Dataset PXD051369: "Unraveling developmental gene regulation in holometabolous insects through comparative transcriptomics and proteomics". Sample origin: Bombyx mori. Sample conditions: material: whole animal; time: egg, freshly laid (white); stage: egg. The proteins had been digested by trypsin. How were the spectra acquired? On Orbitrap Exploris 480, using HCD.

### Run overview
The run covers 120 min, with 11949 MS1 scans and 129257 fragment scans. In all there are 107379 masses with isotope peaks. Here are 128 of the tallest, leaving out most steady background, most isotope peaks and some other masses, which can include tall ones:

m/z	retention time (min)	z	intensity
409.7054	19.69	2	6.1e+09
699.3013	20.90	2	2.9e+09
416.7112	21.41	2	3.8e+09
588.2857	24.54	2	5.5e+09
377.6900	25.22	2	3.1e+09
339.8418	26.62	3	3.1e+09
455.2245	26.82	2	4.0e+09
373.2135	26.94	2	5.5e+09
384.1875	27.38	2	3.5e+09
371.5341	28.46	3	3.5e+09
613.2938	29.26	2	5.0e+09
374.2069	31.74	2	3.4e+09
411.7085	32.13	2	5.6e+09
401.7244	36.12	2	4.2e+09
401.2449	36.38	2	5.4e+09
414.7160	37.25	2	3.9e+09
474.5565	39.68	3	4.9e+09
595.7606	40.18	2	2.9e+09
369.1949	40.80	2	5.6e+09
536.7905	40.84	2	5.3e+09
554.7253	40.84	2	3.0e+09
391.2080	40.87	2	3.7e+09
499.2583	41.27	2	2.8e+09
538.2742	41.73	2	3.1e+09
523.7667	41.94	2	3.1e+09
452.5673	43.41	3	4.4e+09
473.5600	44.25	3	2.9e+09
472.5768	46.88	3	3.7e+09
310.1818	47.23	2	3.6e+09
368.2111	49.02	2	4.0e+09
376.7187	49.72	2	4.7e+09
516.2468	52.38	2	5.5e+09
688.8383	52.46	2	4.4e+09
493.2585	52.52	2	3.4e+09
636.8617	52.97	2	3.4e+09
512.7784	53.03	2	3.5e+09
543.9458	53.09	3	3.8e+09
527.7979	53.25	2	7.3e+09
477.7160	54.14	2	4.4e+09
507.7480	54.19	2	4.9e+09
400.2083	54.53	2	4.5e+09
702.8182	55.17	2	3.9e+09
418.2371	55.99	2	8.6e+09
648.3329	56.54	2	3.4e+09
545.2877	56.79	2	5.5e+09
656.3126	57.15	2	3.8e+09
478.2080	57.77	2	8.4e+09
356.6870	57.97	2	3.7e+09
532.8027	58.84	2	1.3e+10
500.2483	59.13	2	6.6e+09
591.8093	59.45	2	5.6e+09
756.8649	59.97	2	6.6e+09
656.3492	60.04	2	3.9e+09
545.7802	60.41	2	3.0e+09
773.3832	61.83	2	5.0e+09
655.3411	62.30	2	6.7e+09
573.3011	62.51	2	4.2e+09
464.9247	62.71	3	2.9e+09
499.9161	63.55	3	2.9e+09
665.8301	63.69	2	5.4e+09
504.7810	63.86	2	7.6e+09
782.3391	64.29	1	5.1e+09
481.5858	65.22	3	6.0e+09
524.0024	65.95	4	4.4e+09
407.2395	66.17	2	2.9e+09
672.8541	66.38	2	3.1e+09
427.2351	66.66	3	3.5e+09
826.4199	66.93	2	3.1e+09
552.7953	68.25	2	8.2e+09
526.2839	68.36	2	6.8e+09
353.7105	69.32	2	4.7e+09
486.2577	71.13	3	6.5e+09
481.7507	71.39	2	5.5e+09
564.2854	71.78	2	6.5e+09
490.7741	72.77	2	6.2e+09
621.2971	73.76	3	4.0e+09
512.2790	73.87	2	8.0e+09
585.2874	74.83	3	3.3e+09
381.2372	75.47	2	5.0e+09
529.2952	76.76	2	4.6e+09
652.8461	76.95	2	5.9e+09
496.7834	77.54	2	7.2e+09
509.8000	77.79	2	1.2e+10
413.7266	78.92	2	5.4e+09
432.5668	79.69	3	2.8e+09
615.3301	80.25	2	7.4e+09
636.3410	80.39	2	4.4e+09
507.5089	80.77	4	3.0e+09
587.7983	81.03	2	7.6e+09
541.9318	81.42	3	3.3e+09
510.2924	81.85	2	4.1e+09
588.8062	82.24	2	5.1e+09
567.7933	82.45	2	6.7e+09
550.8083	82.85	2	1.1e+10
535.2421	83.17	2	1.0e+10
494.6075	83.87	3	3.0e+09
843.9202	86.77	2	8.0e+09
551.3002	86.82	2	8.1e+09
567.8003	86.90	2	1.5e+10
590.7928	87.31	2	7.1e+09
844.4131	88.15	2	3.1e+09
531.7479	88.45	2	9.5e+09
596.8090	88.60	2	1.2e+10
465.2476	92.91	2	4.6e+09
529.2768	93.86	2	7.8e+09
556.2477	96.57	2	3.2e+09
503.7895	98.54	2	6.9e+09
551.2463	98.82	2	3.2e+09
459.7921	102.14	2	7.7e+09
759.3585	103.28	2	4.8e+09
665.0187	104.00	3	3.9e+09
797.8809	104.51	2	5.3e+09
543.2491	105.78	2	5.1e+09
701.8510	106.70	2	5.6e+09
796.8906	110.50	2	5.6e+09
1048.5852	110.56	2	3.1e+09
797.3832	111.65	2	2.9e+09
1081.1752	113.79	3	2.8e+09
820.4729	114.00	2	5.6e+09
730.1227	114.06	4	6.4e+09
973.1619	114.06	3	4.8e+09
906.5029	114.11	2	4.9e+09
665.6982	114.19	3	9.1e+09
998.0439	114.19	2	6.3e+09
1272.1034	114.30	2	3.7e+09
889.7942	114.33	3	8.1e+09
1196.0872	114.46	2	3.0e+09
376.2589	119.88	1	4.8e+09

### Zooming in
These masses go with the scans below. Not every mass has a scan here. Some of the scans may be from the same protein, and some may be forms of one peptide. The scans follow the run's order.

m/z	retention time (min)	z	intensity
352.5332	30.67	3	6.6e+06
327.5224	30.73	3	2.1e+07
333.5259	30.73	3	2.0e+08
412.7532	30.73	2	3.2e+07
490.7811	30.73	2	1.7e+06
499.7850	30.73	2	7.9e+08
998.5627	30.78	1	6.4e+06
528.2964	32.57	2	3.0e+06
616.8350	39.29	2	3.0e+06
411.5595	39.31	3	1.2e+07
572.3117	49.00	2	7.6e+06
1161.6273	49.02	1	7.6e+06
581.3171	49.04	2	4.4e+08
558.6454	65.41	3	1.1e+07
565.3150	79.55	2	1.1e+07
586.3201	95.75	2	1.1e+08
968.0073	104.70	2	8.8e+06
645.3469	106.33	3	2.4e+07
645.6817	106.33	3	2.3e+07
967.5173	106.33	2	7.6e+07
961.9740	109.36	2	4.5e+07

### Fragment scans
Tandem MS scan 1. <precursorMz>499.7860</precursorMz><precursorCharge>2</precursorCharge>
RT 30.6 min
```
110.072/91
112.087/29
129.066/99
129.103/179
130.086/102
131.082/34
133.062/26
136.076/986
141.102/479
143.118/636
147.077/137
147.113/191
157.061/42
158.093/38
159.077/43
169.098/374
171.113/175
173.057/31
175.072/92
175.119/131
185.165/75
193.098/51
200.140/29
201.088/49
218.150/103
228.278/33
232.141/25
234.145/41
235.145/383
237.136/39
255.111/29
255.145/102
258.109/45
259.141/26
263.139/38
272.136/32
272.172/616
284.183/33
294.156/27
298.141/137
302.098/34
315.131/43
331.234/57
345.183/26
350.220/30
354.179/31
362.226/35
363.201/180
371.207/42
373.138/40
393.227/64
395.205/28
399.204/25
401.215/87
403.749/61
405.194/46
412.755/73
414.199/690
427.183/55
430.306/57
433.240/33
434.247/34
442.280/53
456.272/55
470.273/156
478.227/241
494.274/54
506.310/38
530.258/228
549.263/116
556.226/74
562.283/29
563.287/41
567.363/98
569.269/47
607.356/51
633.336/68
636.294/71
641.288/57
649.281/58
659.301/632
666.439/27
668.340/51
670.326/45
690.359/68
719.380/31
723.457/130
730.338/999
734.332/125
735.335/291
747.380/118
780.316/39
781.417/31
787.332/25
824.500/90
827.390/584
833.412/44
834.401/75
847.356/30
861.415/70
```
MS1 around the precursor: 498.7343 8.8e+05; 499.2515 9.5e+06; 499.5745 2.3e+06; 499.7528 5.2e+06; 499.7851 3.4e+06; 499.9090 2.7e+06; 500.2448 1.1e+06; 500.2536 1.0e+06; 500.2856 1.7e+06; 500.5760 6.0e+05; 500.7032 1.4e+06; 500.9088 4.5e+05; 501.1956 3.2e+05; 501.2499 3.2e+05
Likeliest peptide: SSTGVHVIAK
Probability: 99%
Also possible: none in contention
Explained peaks: 110.07: immonium H; 129.10: y1-H2O; 130.09: y1-NH3; 147.08: a2; 147.11: y1; 157.06: b2-H2O; 175.07: b2; 200.14: y2-H2O; 218.15: y2; 258.11: b3-H2O; 284.18: y5²⁺; 315.13: b4-H2O; 331.23: y3; 362.23: y7²⁺; 403.75: y8-H2O²⁺; 412.76: y8²⁺; 414.20: b5-H2O; 430.31: y4; 456.27: y9²⁺; 567.36: y5; 569.27: b6; 666.44: y6; 668.34: b7; 723.46: y7; 781.42: b8; 824.50: y8
Probably co-isolated: DRVVYGGNSADSTR, 3+, precursor 499.57. Ions: 175.12: y1; 272.14: b2; 363.20: y3; 371.21: b3; 470.27: b4; 478.23: y4; 549.26: y5; 633.34: b5; 636.29: y6; 690.36: b6; 747.38: b7

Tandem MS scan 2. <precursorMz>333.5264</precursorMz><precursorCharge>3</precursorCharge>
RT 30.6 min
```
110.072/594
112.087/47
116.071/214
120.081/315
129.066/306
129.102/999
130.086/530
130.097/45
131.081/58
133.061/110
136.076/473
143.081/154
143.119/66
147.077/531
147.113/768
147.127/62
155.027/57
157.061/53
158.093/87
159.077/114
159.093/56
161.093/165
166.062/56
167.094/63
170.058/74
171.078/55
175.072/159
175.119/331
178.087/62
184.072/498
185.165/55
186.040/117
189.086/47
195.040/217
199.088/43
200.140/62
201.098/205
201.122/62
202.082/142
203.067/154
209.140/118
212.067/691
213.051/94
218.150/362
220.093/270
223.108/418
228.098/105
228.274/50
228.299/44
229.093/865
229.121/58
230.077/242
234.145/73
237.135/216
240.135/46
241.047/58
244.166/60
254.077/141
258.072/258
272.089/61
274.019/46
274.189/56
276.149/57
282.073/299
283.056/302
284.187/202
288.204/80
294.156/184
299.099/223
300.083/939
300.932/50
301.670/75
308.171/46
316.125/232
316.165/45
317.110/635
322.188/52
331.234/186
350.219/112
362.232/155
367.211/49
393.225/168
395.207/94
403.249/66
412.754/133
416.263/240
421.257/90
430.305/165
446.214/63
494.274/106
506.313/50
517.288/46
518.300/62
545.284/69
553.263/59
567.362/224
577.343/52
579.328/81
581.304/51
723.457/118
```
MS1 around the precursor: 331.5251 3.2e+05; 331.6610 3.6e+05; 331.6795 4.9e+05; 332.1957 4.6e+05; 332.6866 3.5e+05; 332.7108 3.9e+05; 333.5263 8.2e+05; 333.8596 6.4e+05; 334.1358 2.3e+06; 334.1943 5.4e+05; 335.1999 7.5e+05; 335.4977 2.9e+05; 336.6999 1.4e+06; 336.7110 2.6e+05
The same neutral mass as scan 1, at another charge and at about the same time. Recurring here: scan 1's y2, y3, y4, y5, y5²⁺, y7, y7²⁺ and y8²⁺.
Likeliest peptide: SSTGVHVIAK
Probability: 99%
Also possible: none in contention
Explained peaks: 110.07: immonium H; 129.10: y1-H2O; 130.09: y1-NH3; 147.08: a2; 147.11: y1; 157.06: b2-H2O; 175.07: b2; 200.14: y2-H2O; 201.12: y2-NH3; 218.15: y2; 284.19: y5²⁺; 294.16: internal GVH; 331.23: y3; 350.22: internal HVI; 362.23: y7²⁺; 393.23: internal GVHV; 395.21: internal TGVH; 412.75: y8²⁺; 421.26: internal HVIA; 430.31: y4; 567.36: y5; 723.46: y7

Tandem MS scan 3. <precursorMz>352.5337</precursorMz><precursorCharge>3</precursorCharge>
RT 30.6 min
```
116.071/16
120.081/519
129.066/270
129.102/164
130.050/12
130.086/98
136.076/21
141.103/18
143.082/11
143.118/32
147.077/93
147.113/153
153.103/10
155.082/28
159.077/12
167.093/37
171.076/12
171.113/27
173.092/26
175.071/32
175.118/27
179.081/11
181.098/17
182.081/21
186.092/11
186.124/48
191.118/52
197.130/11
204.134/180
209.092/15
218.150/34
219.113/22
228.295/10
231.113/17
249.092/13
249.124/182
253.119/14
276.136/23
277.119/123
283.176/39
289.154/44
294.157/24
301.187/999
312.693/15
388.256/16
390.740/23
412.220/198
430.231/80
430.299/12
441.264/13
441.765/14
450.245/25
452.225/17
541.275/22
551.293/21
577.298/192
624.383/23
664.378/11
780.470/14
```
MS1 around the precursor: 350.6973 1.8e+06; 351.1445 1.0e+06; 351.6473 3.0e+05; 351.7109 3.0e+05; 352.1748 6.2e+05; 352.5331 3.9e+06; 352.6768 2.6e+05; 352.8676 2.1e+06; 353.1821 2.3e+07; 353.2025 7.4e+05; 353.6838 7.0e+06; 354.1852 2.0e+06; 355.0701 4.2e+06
Likeliest peptide: SSTGVH(+57.02)VIAK
Probability: 40%
Also possible: none in contention
Explained peaks: 129.10: y1-H2O; 130.09: y1-NH3; 147.08: a2; 147.11: y1; 175.07: b2; 218.15: y2; 312.69: y5²⁺; 390.74: y7²⁺; 430.30: y4; 441.26: y8²⁺; 441.77: y8²⁺ 13C; 624.38: y5; 780.47: y7

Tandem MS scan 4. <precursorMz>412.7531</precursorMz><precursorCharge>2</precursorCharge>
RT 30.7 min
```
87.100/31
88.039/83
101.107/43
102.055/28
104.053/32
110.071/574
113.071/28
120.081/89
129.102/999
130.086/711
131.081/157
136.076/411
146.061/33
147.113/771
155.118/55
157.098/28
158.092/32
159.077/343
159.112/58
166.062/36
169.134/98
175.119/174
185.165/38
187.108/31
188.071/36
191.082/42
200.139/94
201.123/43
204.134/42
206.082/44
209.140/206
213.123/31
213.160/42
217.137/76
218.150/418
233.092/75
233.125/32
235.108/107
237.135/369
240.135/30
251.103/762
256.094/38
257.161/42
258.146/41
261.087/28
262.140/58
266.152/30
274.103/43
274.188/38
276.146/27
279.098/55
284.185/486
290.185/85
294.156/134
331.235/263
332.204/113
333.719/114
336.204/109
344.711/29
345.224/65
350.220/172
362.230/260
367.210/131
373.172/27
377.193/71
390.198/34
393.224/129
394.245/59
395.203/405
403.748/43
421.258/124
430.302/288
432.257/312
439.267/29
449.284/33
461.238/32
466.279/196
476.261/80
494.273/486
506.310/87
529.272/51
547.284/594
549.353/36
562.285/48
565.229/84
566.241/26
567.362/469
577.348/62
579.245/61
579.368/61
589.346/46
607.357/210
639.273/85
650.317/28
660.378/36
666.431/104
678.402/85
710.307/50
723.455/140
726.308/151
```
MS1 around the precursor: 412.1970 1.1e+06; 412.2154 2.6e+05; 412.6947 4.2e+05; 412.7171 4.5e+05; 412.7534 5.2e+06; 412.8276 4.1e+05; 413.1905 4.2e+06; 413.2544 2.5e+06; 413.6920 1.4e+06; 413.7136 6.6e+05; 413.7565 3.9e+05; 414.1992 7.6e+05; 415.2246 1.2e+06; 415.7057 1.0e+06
Compared with scan 2, the neutral mass is about 174.07 Da lighter. The two peak together, so the shorter may have broken off the longer in the ion source. The peaks in common include that scan's y1, y2, y3, y4, y5, y5²⁺, y7 and y7²⁺.
Likeliest peptide: TGVHVIAK
Probability: 99%
Also possible: none in contention
Explained peaks: 101.11: immonium K; 110.07: immonium H; 129.10: y1-H2O; 130.09: y1-NH3; 131.08: a2; 147.11: y1; 157.10: internal GV; 159.08: b2; 185.17: internal VI-CO; 200.14: y2-H2O; 201.12: y2-NH3; 209.14: internal VH-CO; 213.16: internal VI; 218.15: y2; 237.14: internal VH; 240.14: b3-H2O; 258.15: b3; 284.19: y5²⁺; 294.16: internal GVH; 331.24: y3; 333.72: y6²⁺; 336.20: internal VHV; 350.22: internal HVI; 362.23: y7²⁺; 367.21: a4; 377.19: b4-H2O; 393.22: internal GVHV; 395.20: b4; 403.75: precursor-H2O²⁺; 421.26: internal HVIA; 430.30: y4; 449.28: internal VHVI; 466.28: a5; 476.26: b5-H2O; 494.27: b5; 567.36: y5; 589.35: b6-H2O; 607.36: b6; 660.38: b7-H2O; 666.43: y6; 723.46: y7

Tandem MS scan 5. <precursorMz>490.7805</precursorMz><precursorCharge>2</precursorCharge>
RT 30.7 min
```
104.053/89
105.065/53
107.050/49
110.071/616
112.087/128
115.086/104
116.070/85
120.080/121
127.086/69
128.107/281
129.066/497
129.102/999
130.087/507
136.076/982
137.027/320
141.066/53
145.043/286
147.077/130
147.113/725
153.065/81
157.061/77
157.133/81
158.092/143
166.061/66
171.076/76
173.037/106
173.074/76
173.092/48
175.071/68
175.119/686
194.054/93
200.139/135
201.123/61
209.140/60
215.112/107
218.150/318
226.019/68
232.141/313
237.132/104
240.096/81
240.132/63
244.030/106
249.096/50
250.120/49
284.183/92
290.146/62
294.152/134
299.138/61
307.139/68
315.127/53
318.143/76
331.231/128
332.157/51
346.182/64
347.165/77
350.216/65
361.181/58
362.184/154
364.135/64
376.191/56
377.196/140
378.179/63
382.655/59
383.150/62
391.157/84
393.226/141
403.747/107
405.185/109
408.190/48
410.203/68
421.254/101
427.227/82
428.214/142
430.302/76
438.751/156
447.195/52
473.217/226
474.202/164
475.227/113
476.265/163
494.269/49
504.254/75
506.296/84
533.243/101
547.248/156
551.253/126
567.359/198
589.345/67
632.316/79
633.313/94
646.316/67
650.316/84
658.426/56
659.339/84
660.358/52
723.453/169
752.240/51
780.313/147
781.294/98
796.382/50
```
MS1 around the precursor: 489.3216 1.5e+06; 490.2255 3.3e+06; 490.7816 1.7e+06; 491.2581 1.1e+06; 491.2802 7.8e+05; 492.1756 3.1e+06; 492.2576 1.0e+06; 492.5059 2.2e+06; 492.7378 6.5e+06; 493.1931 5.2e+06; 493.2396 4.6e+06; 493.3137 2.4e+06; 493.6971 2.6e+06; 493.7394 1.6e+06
Compared with scan 2, the neutral mass is about 18.01 Da lighter. Recurring here: scan 2's b2, y1, y2, y3, y4, y5, y5²⁺ and y7. Moved by the same mass, divided by the ion's charge: scan 2's y8²⁺ to 403.75.
Likeliest peptide: SST(-18.01)GVHVIAK
Probability: 85%
Also possible: none in contention
Explained peaks: 110.07: immonium H; 129.10: y1-H2O; 130.09: y1-NH3; 147.08: a2; 147.11: y1; 157.06: b2-H2O; 175.07: b2; 200.14: y2-H2O; 201.12: y2-NH3; 218.15: y2; 240.10: b3-H2O; 240.13: internal T(-18.01)GV; 284.18: y5²⁺; 315.13: b4; 331.23: y3; 350.22: internal HVI; 393.23: internal GVHV; 403.75: y8²⁺; 421.25: internal HVIA; 430.30: y4; 438.75: y9-NH3²⁺; 533.24: b6-H2O; 551.25: b6; 567.36: y5; 632.32: b7-H2O; 650.32: b7; 723.45: y7

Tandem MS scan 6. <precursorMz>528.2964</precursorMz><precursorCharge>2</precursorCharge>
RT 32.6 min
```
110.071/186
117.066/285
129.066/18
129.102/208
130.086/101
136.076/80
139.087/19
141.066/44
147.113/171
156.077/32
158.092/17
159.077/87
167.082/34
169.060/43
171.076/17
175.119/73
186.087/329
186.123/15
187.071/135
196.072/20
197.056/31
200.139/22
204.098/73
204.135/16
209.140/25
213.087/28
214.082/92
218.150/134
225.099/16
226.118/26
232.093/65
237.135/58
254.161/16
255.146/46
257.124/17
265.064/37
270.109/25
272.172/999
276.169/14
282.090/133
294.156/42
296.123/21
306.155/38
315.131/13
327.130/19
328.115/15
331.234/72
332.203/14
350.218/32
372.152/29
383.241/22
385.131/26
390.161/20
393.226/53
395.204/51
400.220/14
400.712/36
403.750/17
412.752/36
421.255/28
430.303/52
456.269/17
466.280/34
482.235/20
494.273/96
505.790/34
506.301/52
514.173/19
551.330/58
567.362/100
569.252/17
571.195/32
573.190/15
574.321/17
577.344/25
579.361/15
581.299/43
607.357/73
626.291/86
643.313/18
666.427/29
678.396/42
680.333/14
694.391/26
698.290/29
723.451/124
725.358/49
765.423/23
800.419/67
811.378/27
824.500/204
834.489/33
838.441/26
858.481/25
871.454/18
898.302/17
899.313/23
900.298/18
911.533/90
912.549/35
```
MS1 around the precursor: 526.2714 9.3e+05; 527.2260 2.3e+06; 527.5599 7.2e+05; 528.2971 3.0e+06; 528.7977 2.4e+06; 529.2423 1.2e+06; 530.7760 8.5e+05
Compared with scan 1, the neutral mass is about 57.02 Da heavier. Recurring here: scan 1's y3, y4, y5, y6, y7, y8, y8²⁺ and y9²⁺. Shifted by that mass: scan 1's b2 to 232.09, b6 to 626.29, b7 to 725.36, b8 to 838.44.
Likeliest peptide: (+57.02)-SSTGVHVIAK
Probability: 85%
Also possible: none in contention
Explained peaks: 110.07: immonium H; 117.07: a1; 129.10: y1-H2O; 130.09: y1-NH3; 147.11: y1; 200.14: y2-H2O; 204.10: a2; 214.08: b2-H2O; 218.15: y2; 232.09: b2; 294.16: internal GVH; 315.13: b3-H2O; 331.23: y3; 350.22: internal HVI; 372.15: b4-H2O; 390.16: b4; 393.23: internal GVHV; 395.20: internal TGVH; 403.75: y8-H2O²⁺; 412.75: y8²⁺; 421.26: internal HVIA; 430.30: y4; 456.27: y9²⁺; 567.36: y5; 626.29: b6; 666.43: y6; 723.45: y7; 725.36: b7; 824.50: y8; 838.44: b8; 911.53: y9

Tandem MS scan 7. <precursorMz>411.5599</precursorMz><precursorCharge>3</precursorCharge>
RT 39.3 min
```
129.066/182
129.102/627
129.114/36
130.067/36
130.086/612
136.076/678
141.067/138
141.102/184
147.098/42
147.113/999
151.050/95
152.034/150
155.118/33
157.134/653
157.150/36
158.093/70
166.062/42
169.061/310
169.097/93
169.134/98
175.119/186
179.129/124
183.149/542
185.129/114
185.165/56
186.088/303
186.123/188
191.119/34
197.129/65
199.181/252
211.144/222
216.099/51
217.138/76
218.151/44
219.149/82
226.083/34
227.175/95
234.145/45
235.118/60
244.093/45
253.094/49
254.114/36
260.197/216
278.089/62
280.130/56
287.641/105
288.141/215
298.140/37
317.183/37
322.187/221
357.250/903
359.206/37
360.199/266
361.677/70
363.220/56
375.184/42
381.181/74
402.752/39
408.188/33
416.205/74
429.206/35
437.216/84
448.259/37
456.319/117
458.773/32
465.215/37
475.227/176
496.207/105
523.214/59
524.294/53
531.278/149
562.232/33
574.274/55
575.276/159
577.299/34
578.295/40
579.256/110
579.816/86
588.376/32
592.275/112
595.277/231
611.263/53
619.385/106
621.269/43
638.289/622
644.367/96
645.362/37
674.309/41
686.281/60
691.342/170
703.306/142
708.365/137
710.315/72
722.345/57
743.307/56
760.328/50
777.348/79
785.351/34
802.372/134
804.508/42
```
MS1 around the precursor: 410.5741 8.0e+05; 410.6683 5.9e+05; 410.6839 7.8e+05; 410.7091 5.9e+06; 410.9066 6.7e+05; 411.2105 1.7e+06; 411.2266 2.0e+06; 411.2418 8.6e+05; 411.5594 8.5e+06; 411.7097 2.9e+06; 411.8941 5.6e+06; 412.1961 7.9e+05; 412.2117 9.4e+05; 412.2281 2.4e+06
Likeliest peptide: GQNEK(+57.02)YVPIK
Probability: 90%
Also possible: none in contention
Explained peaks: 129.10: y1-H2O; 130.09: y1-NH3; 136.08: immonium Y; 147.11: y1; 158.09: a2; 169.06: b2-NH3; 179.13: y3²⁺; 186.09: b2; 260.20: y2; 357.25: y3; 402.75: y6²⁺; 448.26: internal K(+57.02)YV; 456.32: y4; 524.29: y8²⁺; 577.30: internal EK(+57.02)YV; 579.82: y9-NH3²⁺; 592.28: internal NEK(+57.02)Y; 619.39: y5; 760.33: b6-NH3; 777.35: b6; 804.51: y6

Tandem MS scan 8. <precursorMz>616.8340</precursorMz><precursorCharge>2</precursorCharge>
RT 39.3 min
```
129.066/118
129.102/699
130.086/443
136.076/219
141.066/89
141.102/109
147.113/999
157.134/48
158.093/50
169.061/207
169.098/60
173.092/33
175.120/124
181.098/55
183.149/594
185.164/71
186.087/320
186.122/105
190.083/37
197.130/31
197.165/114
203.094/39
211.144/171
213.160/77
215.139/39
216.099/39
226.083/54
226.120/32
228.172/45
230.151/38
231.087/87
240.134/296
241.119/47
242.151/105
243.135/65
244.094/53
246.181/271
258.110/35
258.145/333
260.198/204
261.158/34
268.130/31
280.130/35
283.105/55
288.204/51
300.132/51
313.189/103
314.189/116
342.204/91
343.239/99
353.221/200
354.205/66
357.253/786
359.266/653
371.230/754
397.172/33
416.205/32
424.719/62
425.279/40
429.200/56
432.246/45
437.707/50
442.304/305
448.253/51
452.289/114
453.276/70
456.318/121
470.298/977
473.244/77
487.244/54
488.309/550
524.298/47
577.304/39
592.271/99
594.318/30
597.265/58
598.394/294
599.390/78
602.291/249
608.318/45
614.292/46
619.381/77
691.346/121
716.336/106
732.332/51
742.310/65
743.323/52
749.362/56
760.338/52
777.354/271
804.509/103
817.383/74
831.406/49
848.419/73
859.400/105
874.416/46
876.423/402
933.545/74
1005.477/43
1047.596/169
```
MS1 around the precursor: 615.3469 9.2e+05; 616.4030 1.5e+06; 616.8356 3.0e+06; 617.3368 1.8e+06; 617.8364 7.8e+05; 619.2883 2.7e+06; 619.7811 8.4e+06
The same neutral mass as scan 7, at another charge and at about the same time. Recurring here: scan 7's b6, y1, y2, y3, y4, y5, y6 and y8²⁺.
Likeliest peptide: GQNEK(+57.02)YVPIK
Probability: 75%
Also possible: none in contention
Explained peaks: 129.10: y1-H2O; 130.09: y1-NH3; 136.08: immonium Y; 147.11: y1; 158.09: a2; 169.06: b2-NH3; 186.09: b2; 260.20: y2; 283.11: b3-NH3; 300.13: b3; 357.25: y3; 456.32: y4; 487.24: b8²⁺; 524.30: y8²⁺; 577.30: internal EK(+57.02)YV; 597.27: b5-NH3; 608.32: precursor-NH3²⁺; 614.29: b5; 619.38: y5; 749.36: a6; 760.34: b6-NH3; 777.35: b6; 804.51: y6; 859.40: b7-NH3; 876.42: b7; 933.55: y7; 1047.60: y8

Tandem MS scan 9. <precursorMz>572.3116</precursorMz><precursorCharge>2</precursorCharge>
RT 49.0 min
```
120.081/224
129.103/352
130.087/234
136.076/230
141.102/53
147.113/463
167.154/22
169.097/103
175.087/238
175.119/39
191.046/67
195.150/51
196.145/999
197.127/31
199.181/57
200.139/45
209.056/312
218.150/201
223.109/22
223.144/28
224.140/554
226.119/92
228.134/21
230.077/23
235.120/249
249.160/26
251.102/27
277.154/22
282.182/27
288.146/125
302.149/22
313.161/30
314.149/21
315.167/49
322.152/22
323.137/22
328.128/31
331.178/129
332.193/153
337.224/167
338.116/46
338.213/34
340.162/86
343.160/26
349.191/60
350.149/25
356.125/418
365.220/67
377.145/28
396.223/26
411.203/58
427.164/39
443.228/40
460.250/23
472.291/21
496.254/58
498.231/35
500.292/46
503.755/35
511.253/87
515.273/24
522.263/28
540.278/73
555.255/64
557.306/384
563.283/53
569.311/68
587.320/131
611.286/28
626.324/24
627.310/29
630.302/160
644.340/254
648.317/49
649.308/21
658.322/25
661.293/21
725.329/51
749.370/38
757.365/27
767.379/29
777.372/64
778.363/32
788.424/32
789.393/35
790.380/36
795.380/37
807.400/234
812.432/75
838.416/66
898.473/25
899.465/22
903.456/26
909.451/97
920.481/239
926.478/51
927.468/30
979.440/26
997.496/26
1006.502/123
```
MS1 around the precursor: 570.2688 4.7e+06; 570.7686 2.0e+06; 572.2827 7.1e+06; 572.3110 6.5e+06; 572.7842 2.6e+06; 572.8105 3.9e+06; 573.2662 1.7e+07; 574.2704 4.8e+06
Likeliest peptide: no peptide assigned

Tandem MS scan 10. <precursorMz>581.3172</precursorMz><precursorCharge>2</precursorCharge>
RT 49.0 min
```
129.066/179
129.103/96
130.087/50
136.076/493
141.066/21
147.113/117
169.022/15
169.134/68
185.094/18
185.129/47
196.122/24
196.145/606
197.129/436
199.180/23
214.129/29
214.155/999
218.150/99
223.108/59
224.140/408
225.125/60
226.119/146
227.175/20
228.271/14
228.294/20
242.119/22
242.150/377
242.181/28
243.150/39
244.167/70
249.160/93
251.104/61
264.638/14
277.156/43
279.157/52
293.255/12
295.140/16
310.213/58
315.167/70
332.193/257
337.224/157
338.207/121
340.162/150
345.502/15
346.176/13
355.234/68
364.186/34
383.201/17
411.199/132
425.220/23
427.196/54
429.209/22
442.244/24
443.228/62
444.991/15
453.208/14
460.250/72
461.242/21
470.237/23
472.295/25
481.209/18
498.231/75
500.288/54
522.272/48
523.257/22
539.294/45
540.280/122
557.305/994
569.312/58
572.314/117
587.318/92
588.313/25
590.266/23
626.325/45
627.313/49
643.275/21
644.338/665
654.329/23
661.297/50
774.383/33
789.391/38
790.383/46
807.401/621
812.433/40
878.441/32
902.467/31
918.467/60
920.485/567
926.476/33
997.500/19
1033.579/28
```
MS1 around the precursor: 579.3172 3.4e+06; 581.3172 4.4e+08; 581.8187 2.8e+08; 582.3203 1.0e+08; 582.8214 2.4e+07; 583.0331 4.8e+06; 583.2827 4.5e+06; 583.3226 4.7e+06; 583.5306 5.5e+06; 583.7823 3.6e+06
Likeliest peptide: QIIYSPQNAK
Probability: 99%
Also possible: none in contention
Explained peaks: 129.10: y1-H2O; 130.09: y1-NH3; 136.08: immonium Y; 147.11: y1; 185.09: internal SP; 199.18: internal II-CO; 214.16: a2; 218.15: y2; 223.11: internal YS-CO; 224.14: b2-H2O; 225.13: b2-NH3; 226.12: internal PQ; 227.18: internal II; 242.15: b2; 249.16: internal IY-CO; 251.10: internal YS; 277.16: internal IY; 279.16: y5²⁺; 315.17: y3-NH3; 332.19: y3; 337.22: b3-H2O; 338.21: b3-NH3; 340.16: internal PQN; 346.18: internal IYS-H2O; 355.23: b3; 364.19: internal IYS; 411.20: internal PQNA; 427.20: internal SPQN; 442.24: y4-H2O; 443.23: y4-NH3; 460.25: y4; 461.24: internal IYSP; 500.29: b4-H2O; 540.28: y5-NH3; 557.31: y5; 572.31: precursor-H2O²⁺; 587.32: b5-H2O; 626.33: y6-H2O; 627.31: y6-NH3; 644.34: y6; 789.39: y7-H2O; 807.40: y7; 812.43: b7-H2O; 902.47: y8-H2O; 920.49: y8; 926.48: b8-H2O; 1033.58: y9

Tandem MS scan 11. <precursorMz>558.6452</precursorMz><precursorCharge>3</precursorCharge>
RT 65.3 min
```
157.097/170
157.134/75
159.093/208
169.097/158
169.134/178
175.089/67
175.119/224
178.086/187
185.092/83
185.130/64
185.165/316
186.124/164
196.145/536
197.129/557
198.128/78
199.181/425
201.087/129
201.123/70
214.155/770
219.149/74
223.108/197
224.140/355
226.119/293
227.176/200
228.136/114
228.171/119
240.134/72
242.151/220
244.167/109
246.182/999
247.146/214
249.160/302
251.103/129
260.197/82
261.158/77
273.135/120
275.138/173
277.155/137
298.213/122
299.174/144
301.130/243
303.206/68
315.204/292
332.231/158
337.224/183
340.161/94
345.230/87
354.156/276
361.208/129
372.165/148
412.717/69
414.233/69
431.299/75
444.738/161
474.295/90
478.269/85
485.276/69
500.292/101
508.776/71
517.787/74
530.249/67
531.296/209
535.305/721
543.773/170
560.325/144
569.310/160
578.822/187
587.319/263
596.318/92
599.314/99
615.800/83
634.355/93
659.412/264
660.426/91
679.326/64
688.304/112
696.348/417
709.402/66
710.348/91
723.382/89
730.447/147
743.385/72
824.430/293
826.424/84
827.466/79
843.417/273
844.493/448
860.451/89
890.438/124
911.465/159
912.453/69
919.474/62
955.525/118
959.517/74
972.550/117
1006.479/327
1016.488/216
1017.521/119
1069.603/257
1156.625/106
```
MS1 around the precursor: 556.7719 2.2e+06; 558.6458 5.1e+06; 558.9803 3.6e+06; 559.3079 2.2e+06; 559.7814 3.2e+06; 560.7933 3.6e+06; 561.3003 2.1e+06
Relative to scan 10, this peptide measures about 512.29 Da heavier. Recurring here: that scan's b2. Moved by the same mass: that scan's y1 to 659.41 (y5 here), y2 to 730.45 (y6 here), y3 to 844.49 (y7 here), y4 to 972.55 (y8 here), y5 to 1069.60 (y9 here).
Likeliest peptide: QIIYSPQNAK(+57.02)IDVK
Probability: 90%
Also possible: none in contention
Explained peaks: 214.16: a2; 224.14: b2-H2O; 228.17: y2-H2O; 242.15: b2; 246.18: y2; 337.22: b3-H2O; 340.16: internal PQN; 361.21: y3; 414.23: y7-NH3²⁺; 474.30: y4; 478.27: y8-NH3²⁺; 485.28: internal AK(+57.02)ID; 500.29: b4-H2O; 535.31: y9²⁺; 578.82: y10²⁺; 587.32: b5-H2O; 596.32: internal PQNAK(+57.02); 659.41: y5; 709.40: internal PQNAK(+57.02)I; 730.45: y6; 827.47: y7-NH3; 844.49: y7; 955.53: y8-NH3; 972.55: y8; 1069.60: y9; 1156.63: y10

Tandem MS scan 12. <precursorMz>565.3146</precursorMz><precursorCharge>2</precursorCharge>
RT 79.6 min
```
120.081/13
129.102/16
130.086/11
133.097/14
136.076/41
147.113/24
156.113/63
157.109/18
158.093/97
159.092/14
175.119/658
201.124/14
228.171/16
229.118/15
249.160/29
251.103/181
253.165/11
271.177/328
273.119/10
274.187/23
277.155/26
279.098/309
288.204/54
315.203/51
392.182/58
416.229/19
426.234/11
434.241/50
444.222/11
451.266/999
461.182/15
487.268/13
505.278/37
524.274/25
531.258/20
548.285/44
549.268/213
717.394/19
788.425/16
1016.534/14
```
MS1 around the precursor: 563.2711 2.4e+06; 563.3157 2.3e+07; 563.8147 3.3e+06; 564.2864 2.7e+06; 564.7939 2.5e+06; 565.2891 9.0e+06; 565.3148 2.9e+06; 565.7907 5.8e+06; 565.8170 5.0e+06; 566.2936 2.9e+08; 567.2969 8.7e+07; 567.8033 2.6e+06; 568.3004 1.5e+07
Likeliest peptide: LDLATNIDVR
Probability: 99%
Also possible: none in contention
Explained peaks: 157.11: y1-H2O; 158.09: y1-NH3; 175.12: y1; 201.12: a2; 229.12: b2; 274.19: y2; 451.27: y8²⁺; 717.39: y6; 788.43: y7; 1016.53: y9

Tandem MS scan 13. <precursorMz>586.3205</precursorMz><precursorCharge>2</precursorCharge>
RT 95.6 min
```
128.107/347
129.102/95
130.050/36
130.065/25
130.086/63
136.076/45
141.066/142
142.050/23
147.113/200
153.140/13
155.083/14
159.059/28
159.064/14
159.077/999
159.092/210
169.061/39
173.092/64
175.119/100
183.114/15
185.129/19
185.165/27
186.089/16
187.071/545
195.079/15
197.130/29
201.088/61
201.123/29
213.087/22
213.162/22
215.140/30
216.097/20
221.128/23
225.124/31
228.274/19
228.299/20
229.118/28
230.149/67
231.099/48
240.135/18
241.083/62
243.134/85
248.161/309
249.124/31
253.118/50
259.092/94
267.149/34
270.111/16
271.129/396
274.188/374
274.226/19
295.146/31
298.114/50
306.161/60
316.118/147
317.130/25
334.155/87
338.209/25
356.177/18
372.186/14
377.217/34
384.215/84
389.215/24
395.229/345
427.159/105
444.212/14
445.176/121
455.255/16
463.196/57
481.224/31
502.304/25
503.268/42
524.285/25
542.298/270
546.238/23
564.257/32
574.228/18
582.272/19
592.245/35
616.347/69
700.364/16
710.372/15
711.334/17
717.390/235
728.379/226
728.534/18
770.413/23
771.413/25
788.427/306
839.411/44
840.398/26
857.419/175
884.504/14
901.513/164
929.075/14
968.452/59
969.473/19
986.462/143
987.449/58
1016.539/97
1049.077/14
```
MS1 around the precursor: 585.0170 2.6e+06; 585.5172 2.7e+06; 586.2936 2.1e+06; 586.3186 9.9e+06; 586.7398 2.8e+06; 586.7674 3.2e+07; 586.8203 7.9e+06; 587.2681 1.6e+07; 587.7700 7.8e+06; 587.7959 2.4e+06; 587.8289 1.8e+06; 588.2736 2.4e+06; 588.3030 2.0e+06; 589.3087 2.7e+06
Relative to scan 12, the neutral mass is about 42.01 Da heavier. The peaks in common include that scan's y1, y2, y6, y7 and y9. Shifted by that mass: that scan's b2 to 271.13.
Likeliest peptide: (+42.01)-LDLATNIDVR
Probability: 85%
Also possible: none in contention
Explained peaks: 128.11: a1; 175.12: y1; 243.13: a2; 253.12: b2-H2O; 271.13: b2; 274.19: y2; 372.19: y3-NH3; 384.22: b3; 389.22: y3; 444.21: internal TNID; 455.26: b4; 502.30: y4; 616.35: y5; 700.36: y6-NH3; 717.39: y6; 770.41: y7-H2O; 788.43: y7; 901.51: y8; 1016.54: y9

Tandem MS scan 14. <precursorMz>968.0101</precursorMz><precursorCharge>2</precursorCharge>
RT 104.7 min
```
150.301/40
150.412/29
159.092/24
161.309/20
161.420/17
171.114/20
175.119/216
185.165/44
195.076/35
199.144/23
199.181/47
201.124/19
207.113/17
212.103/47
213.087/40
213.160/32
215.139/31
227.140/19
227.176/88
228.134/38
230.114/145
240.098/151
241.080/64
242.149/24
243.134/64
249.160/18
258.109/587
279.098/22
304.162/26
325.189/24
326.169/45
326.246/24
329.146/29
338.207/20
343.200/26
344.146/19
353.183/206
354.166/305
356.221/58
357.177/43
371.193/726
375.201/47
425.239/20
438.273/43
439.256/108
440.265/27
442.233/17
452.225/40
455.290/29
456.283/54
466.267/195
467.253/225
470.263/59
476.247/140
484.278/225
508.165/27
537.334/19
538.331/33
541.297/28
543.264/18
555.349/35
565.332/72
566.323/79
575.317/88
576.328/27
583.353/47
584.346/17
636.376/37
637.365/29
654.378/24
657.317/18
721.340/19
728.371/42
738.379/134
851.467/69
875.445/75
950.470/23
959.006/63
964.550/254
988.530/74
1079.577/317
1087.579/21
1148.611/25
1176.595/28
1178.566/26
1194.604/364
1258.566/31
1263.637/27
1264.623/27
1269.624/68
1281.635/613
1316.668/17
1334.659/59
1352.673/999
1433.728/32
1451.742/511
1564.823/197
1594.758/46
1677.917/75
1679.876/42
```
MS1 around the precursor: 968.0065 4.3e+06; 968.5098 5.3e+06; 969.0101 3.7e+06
Likeliest peptide: QELLVASN(+0.98)DLLYVTAER
Probability: 99%
Also possible: none in contention
Explained peaks: 171.11: internal VA; 175.12: y1; 185.17: internal LV-CO; 199.18: internal LL-CO; 201.12: internal VT; 213.16: internal LV; 215.14: internal EL-CO; 227.18: internal LL; 230.11: a2; 240.10: b2-H2O; 241.08: b2-NH3; 243.13: internal EL; 258.11: b2; 304.16: y2; 326.25: internal LLV; 338.21: internal ELL-H2O; 343.20: a3; 344.15: internal N(+0.98)DL; 353.18: b3-H2O; 354.17: b3-NH3; 356.22: internal ELL; 371.19: b3; 375.20: y3; 455.29: internal ELLV; 456.28: a4; 466.27: b4-H2O; 467.25: b4-NH3; 476.25: y4; 484.28: b4; 565.33: b5-H2O; 566.32: b5-NH3; 575.32: y5; 636.38: b6-H2O; 654.38: b6; 738.38: y6; 851.47: y7; 959.01: precursor-H2O²⁺; 964.55: y8; 1079.58: y9; 1176.60: y10-H2O; 1194.60: y10; 1281.64: y11; 1334.66: y12-H2O; 1352.67: y12; 1433.73: y13-H2O; 1451.74: y13; 1564.82: y14; 1677.92: y15

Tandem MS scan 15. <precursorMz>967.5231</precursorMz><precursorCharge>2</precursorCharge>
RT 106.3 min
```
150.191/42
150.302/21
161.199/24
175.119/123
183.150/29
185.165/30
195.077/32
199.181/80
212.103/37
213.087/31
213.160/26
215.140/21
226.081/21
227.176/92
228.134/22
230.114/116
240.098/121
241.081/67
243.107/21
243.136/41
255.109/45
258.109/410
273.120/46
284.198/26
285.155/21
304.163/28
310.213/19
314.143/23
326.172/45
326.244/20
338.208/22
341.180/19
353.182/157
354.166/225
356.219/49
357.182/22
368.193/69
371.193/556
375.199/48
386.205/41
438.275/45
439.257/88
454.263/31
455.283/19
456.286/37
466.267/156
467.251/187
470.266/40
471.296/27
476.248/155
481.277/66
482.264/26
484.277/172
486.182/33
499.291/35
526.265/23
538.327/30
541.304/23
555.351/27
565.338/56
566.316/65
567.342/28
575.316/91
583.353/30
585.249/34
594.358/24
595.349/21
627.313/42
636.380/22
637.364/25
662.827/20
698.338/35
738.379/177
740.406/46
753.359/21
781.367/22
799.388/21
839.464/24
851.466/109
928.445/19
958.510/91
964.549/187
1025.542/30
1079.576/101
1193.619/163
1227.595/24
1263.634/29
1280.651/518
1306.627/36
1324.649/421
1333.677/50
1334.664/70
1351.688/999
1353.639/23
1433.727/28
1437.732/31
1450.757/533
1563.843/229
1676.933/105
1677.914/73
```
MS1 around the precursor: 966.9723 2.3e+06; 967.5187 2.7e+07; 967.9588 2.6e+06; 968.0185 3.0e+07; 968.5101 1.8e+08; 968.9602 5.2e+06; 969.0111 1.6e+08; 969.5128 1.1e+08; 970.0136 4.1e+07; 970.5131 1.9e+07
Compared with scan 14, this peptide measures about 0.97 Da lighter. Recurring here: scan 14's y2, y3, y4, y5, y6, y7, y8 and y9. Moved by the same mass: scan 14's y10 to 1193.62, y11 to 1280.65, y12 to 1351.69, y13 to 1450.76, y14 to 1563.84.
Likeliest peptide: QELLVASNDLLYVTAER
Probability: 90%
Also possible: none in contention
Explained peaks: 175.12: y1; 185.17: internal LV-CO; 213.16: internal LV; 215.14: internal EL-CO; 230.11: a2; 240.10: b2-H2O; 241.08: b2-NH3; 243.14: internal EL; 255.11: internal ASN-H2O; 258.11: b2; 273.12: internal ASN; 304.16: y2; 326.24: internal LLV; 338.21: internal ELL-H2O; 353.18: b3-H2O; 354.17: b3-NH3; 356.22: internal ELL; 371.19: b3; 375.20: y3; 466.27: b4-H2O; 467.25: b4-NH3; 476.25: y4; 484.28: b4; 565.34: b5-H2O; 566.32: b5-NH3; 575.32: y5; 738.38: y6; 851.47: y7; 958.51: precursor-H2O²⁺; 964.55: y8; 1079.58: y9; 1193.62: y10; 1263.63: y11-NH3; 1280.65: y11; 1333.68: y12-H2O; 1334.66: y12-NH3; 1351.69: y12; 1433.73: y13-NH3; 1450.76: y13; 1563.84: y14; 1676.93: y15
Probably co-isolated: ILGNTIPSDGEVLTFTMK, 2+, precursor 968.51. Ions: 227.18: b2; 284.20: b3; 499.29: b5; 740.41: y6; 1025.54: y9; 1227.60: y11; 1324.65: y12; 1437.73: y13

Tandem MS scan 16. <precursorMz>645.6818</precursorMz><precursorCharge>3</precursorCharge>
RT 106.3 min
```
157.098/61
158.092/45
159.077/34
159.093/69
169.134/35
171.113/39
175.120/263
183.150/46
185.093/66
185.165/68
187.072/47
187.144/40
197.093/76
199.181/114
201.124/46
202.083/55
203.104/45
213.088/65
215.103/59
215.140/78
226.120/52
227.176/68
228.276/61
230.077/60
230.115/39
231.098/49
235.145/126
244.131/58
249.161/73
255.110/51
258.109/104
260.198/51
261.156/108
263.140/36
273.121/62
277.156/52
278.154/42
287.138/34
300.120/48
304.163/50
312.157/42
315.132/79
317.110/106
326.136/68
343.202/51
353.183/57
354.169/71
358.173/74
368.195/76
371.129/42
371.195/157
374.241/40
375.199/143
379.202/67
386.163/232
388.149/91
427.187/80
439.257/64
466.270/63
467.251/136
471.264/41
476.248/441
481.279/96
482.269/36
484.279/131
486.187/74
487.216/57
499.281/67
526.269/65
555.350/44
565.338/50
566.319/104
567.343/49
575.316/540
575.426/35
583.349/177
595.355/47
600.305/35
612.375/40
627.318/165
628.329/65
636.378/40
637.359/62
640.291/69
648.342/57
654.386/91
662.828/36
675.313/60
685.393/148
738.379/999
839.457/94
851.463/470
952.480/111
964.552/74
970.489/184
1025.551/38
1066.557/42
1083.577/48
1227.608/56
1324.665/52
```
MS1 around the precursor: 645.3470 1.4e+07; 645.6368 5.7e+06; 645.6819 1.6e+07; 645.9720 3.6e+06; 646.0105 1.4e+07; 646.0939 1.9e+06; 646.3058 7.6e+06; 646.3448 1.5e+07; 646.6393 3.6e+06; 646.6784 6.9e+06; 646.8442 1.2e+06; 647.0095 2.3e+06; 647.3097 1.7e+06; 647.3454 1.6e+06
Likeliest peptide: QELLVASNDLLYVTAER as its M+1 isotope
Probability: 99%
Also possible: none in contention
Explained peaks: 158.09: y1-NH3; 159.08: internal AS; 171.11: internal VA; 175.12: y1; 199.18: internal LL-CO; 201.12: internal VT; 202.08: internal SN; 227.18: internal LL; 230.08: internal ND; 230.12: a2; 235.15: internal YV-CO; 249.16: internal LY-CO; 255.11: internal ASN-H2O; 258.11: b2; 263.14: internal YV; 273.12: internal ASN; 277.16: internal LY; 287.14: y2-NH3; 304.16: y2; 317.11: internal SND; 343.20: a3; 353.18: b3-H2O; 354.17: b3-NH3; 358.17: y3-NH3; 371.20: b3; 375.20: y3; 388.15: internal ASND; 466.27: b4-H2O; 467.25: b4-NH3; 476.25: y4; 484.28: b4; 555.35: a5; 565.34: b5-H2O; 566.32: b5-NH3; 575.32: y5; 583.35: b5; 636.38: b6-H2O; 637.36: b6-NH3; 654.39: b6; 738.38: y6; 851.46: y7; 952.48: b9-H2O; 964.55: y8; 970.49: b9; 1066.56: b10-NH3; 1083.58: b10

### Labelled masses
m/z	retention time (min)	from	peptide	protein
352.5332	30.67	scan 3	SSTGVH(+57.02)VIAK (only a guess)	I, if the peptide is right
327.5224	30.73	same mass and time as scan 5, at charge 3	SST(-18.01)GVHVIAK	I
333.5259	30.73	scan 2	SSTGVHVIAK	I
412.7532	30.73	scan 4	TGVHVIAK	I
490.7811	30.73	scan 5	SST(-18.01)GVHVIAK	I
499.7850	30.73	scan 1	SSTGVHVIAK	I
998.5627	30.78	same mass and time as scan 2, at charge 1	SSTGVHVIAK	I
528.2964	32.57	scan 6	(+57.02)-SSTGVHVIAK	I
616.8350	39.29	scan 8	GQNEK(+57.02)YVPIK (uncertain)	I, if the peptide is right
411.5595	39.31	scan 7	GQNEK(+57.02)YVPIK	I
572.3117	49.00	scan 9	unassigned	-
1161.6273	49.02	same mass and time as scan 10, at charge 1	QIIYSPQNAK	I
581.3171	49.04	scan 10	QIIYSPQNAK	I
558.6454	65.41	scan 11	QIIYSPQNAK(+57.02)IDVK	I
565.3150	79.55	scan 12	LDLATNIDVR	I
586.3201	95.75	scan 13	(+42.01)-LDLATNIDVR	I
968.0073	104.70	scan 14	QELLVASN(+0.98)DLLYVTAER	I
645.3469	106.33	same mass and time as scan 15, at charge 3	QELLVASNDLLYVTAER	I
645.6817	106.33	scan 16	QELLVASNDLLYVTAER as its M+1 isotope	I
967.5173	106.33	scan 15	QELLVASNDLLYVTAER	I
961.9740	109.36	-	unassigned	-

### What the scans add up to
- Scans 1, 2, 4, 5, 6, 7, 10, 11, 12, 13, 14, 15 and 16: 7 peptides of Apolipophorin protein (I, G1UIS8). These scans cover residues 818-841, 873-882 and 901-927 of its 3317 residues. Scans 3 and 8 may belong here too.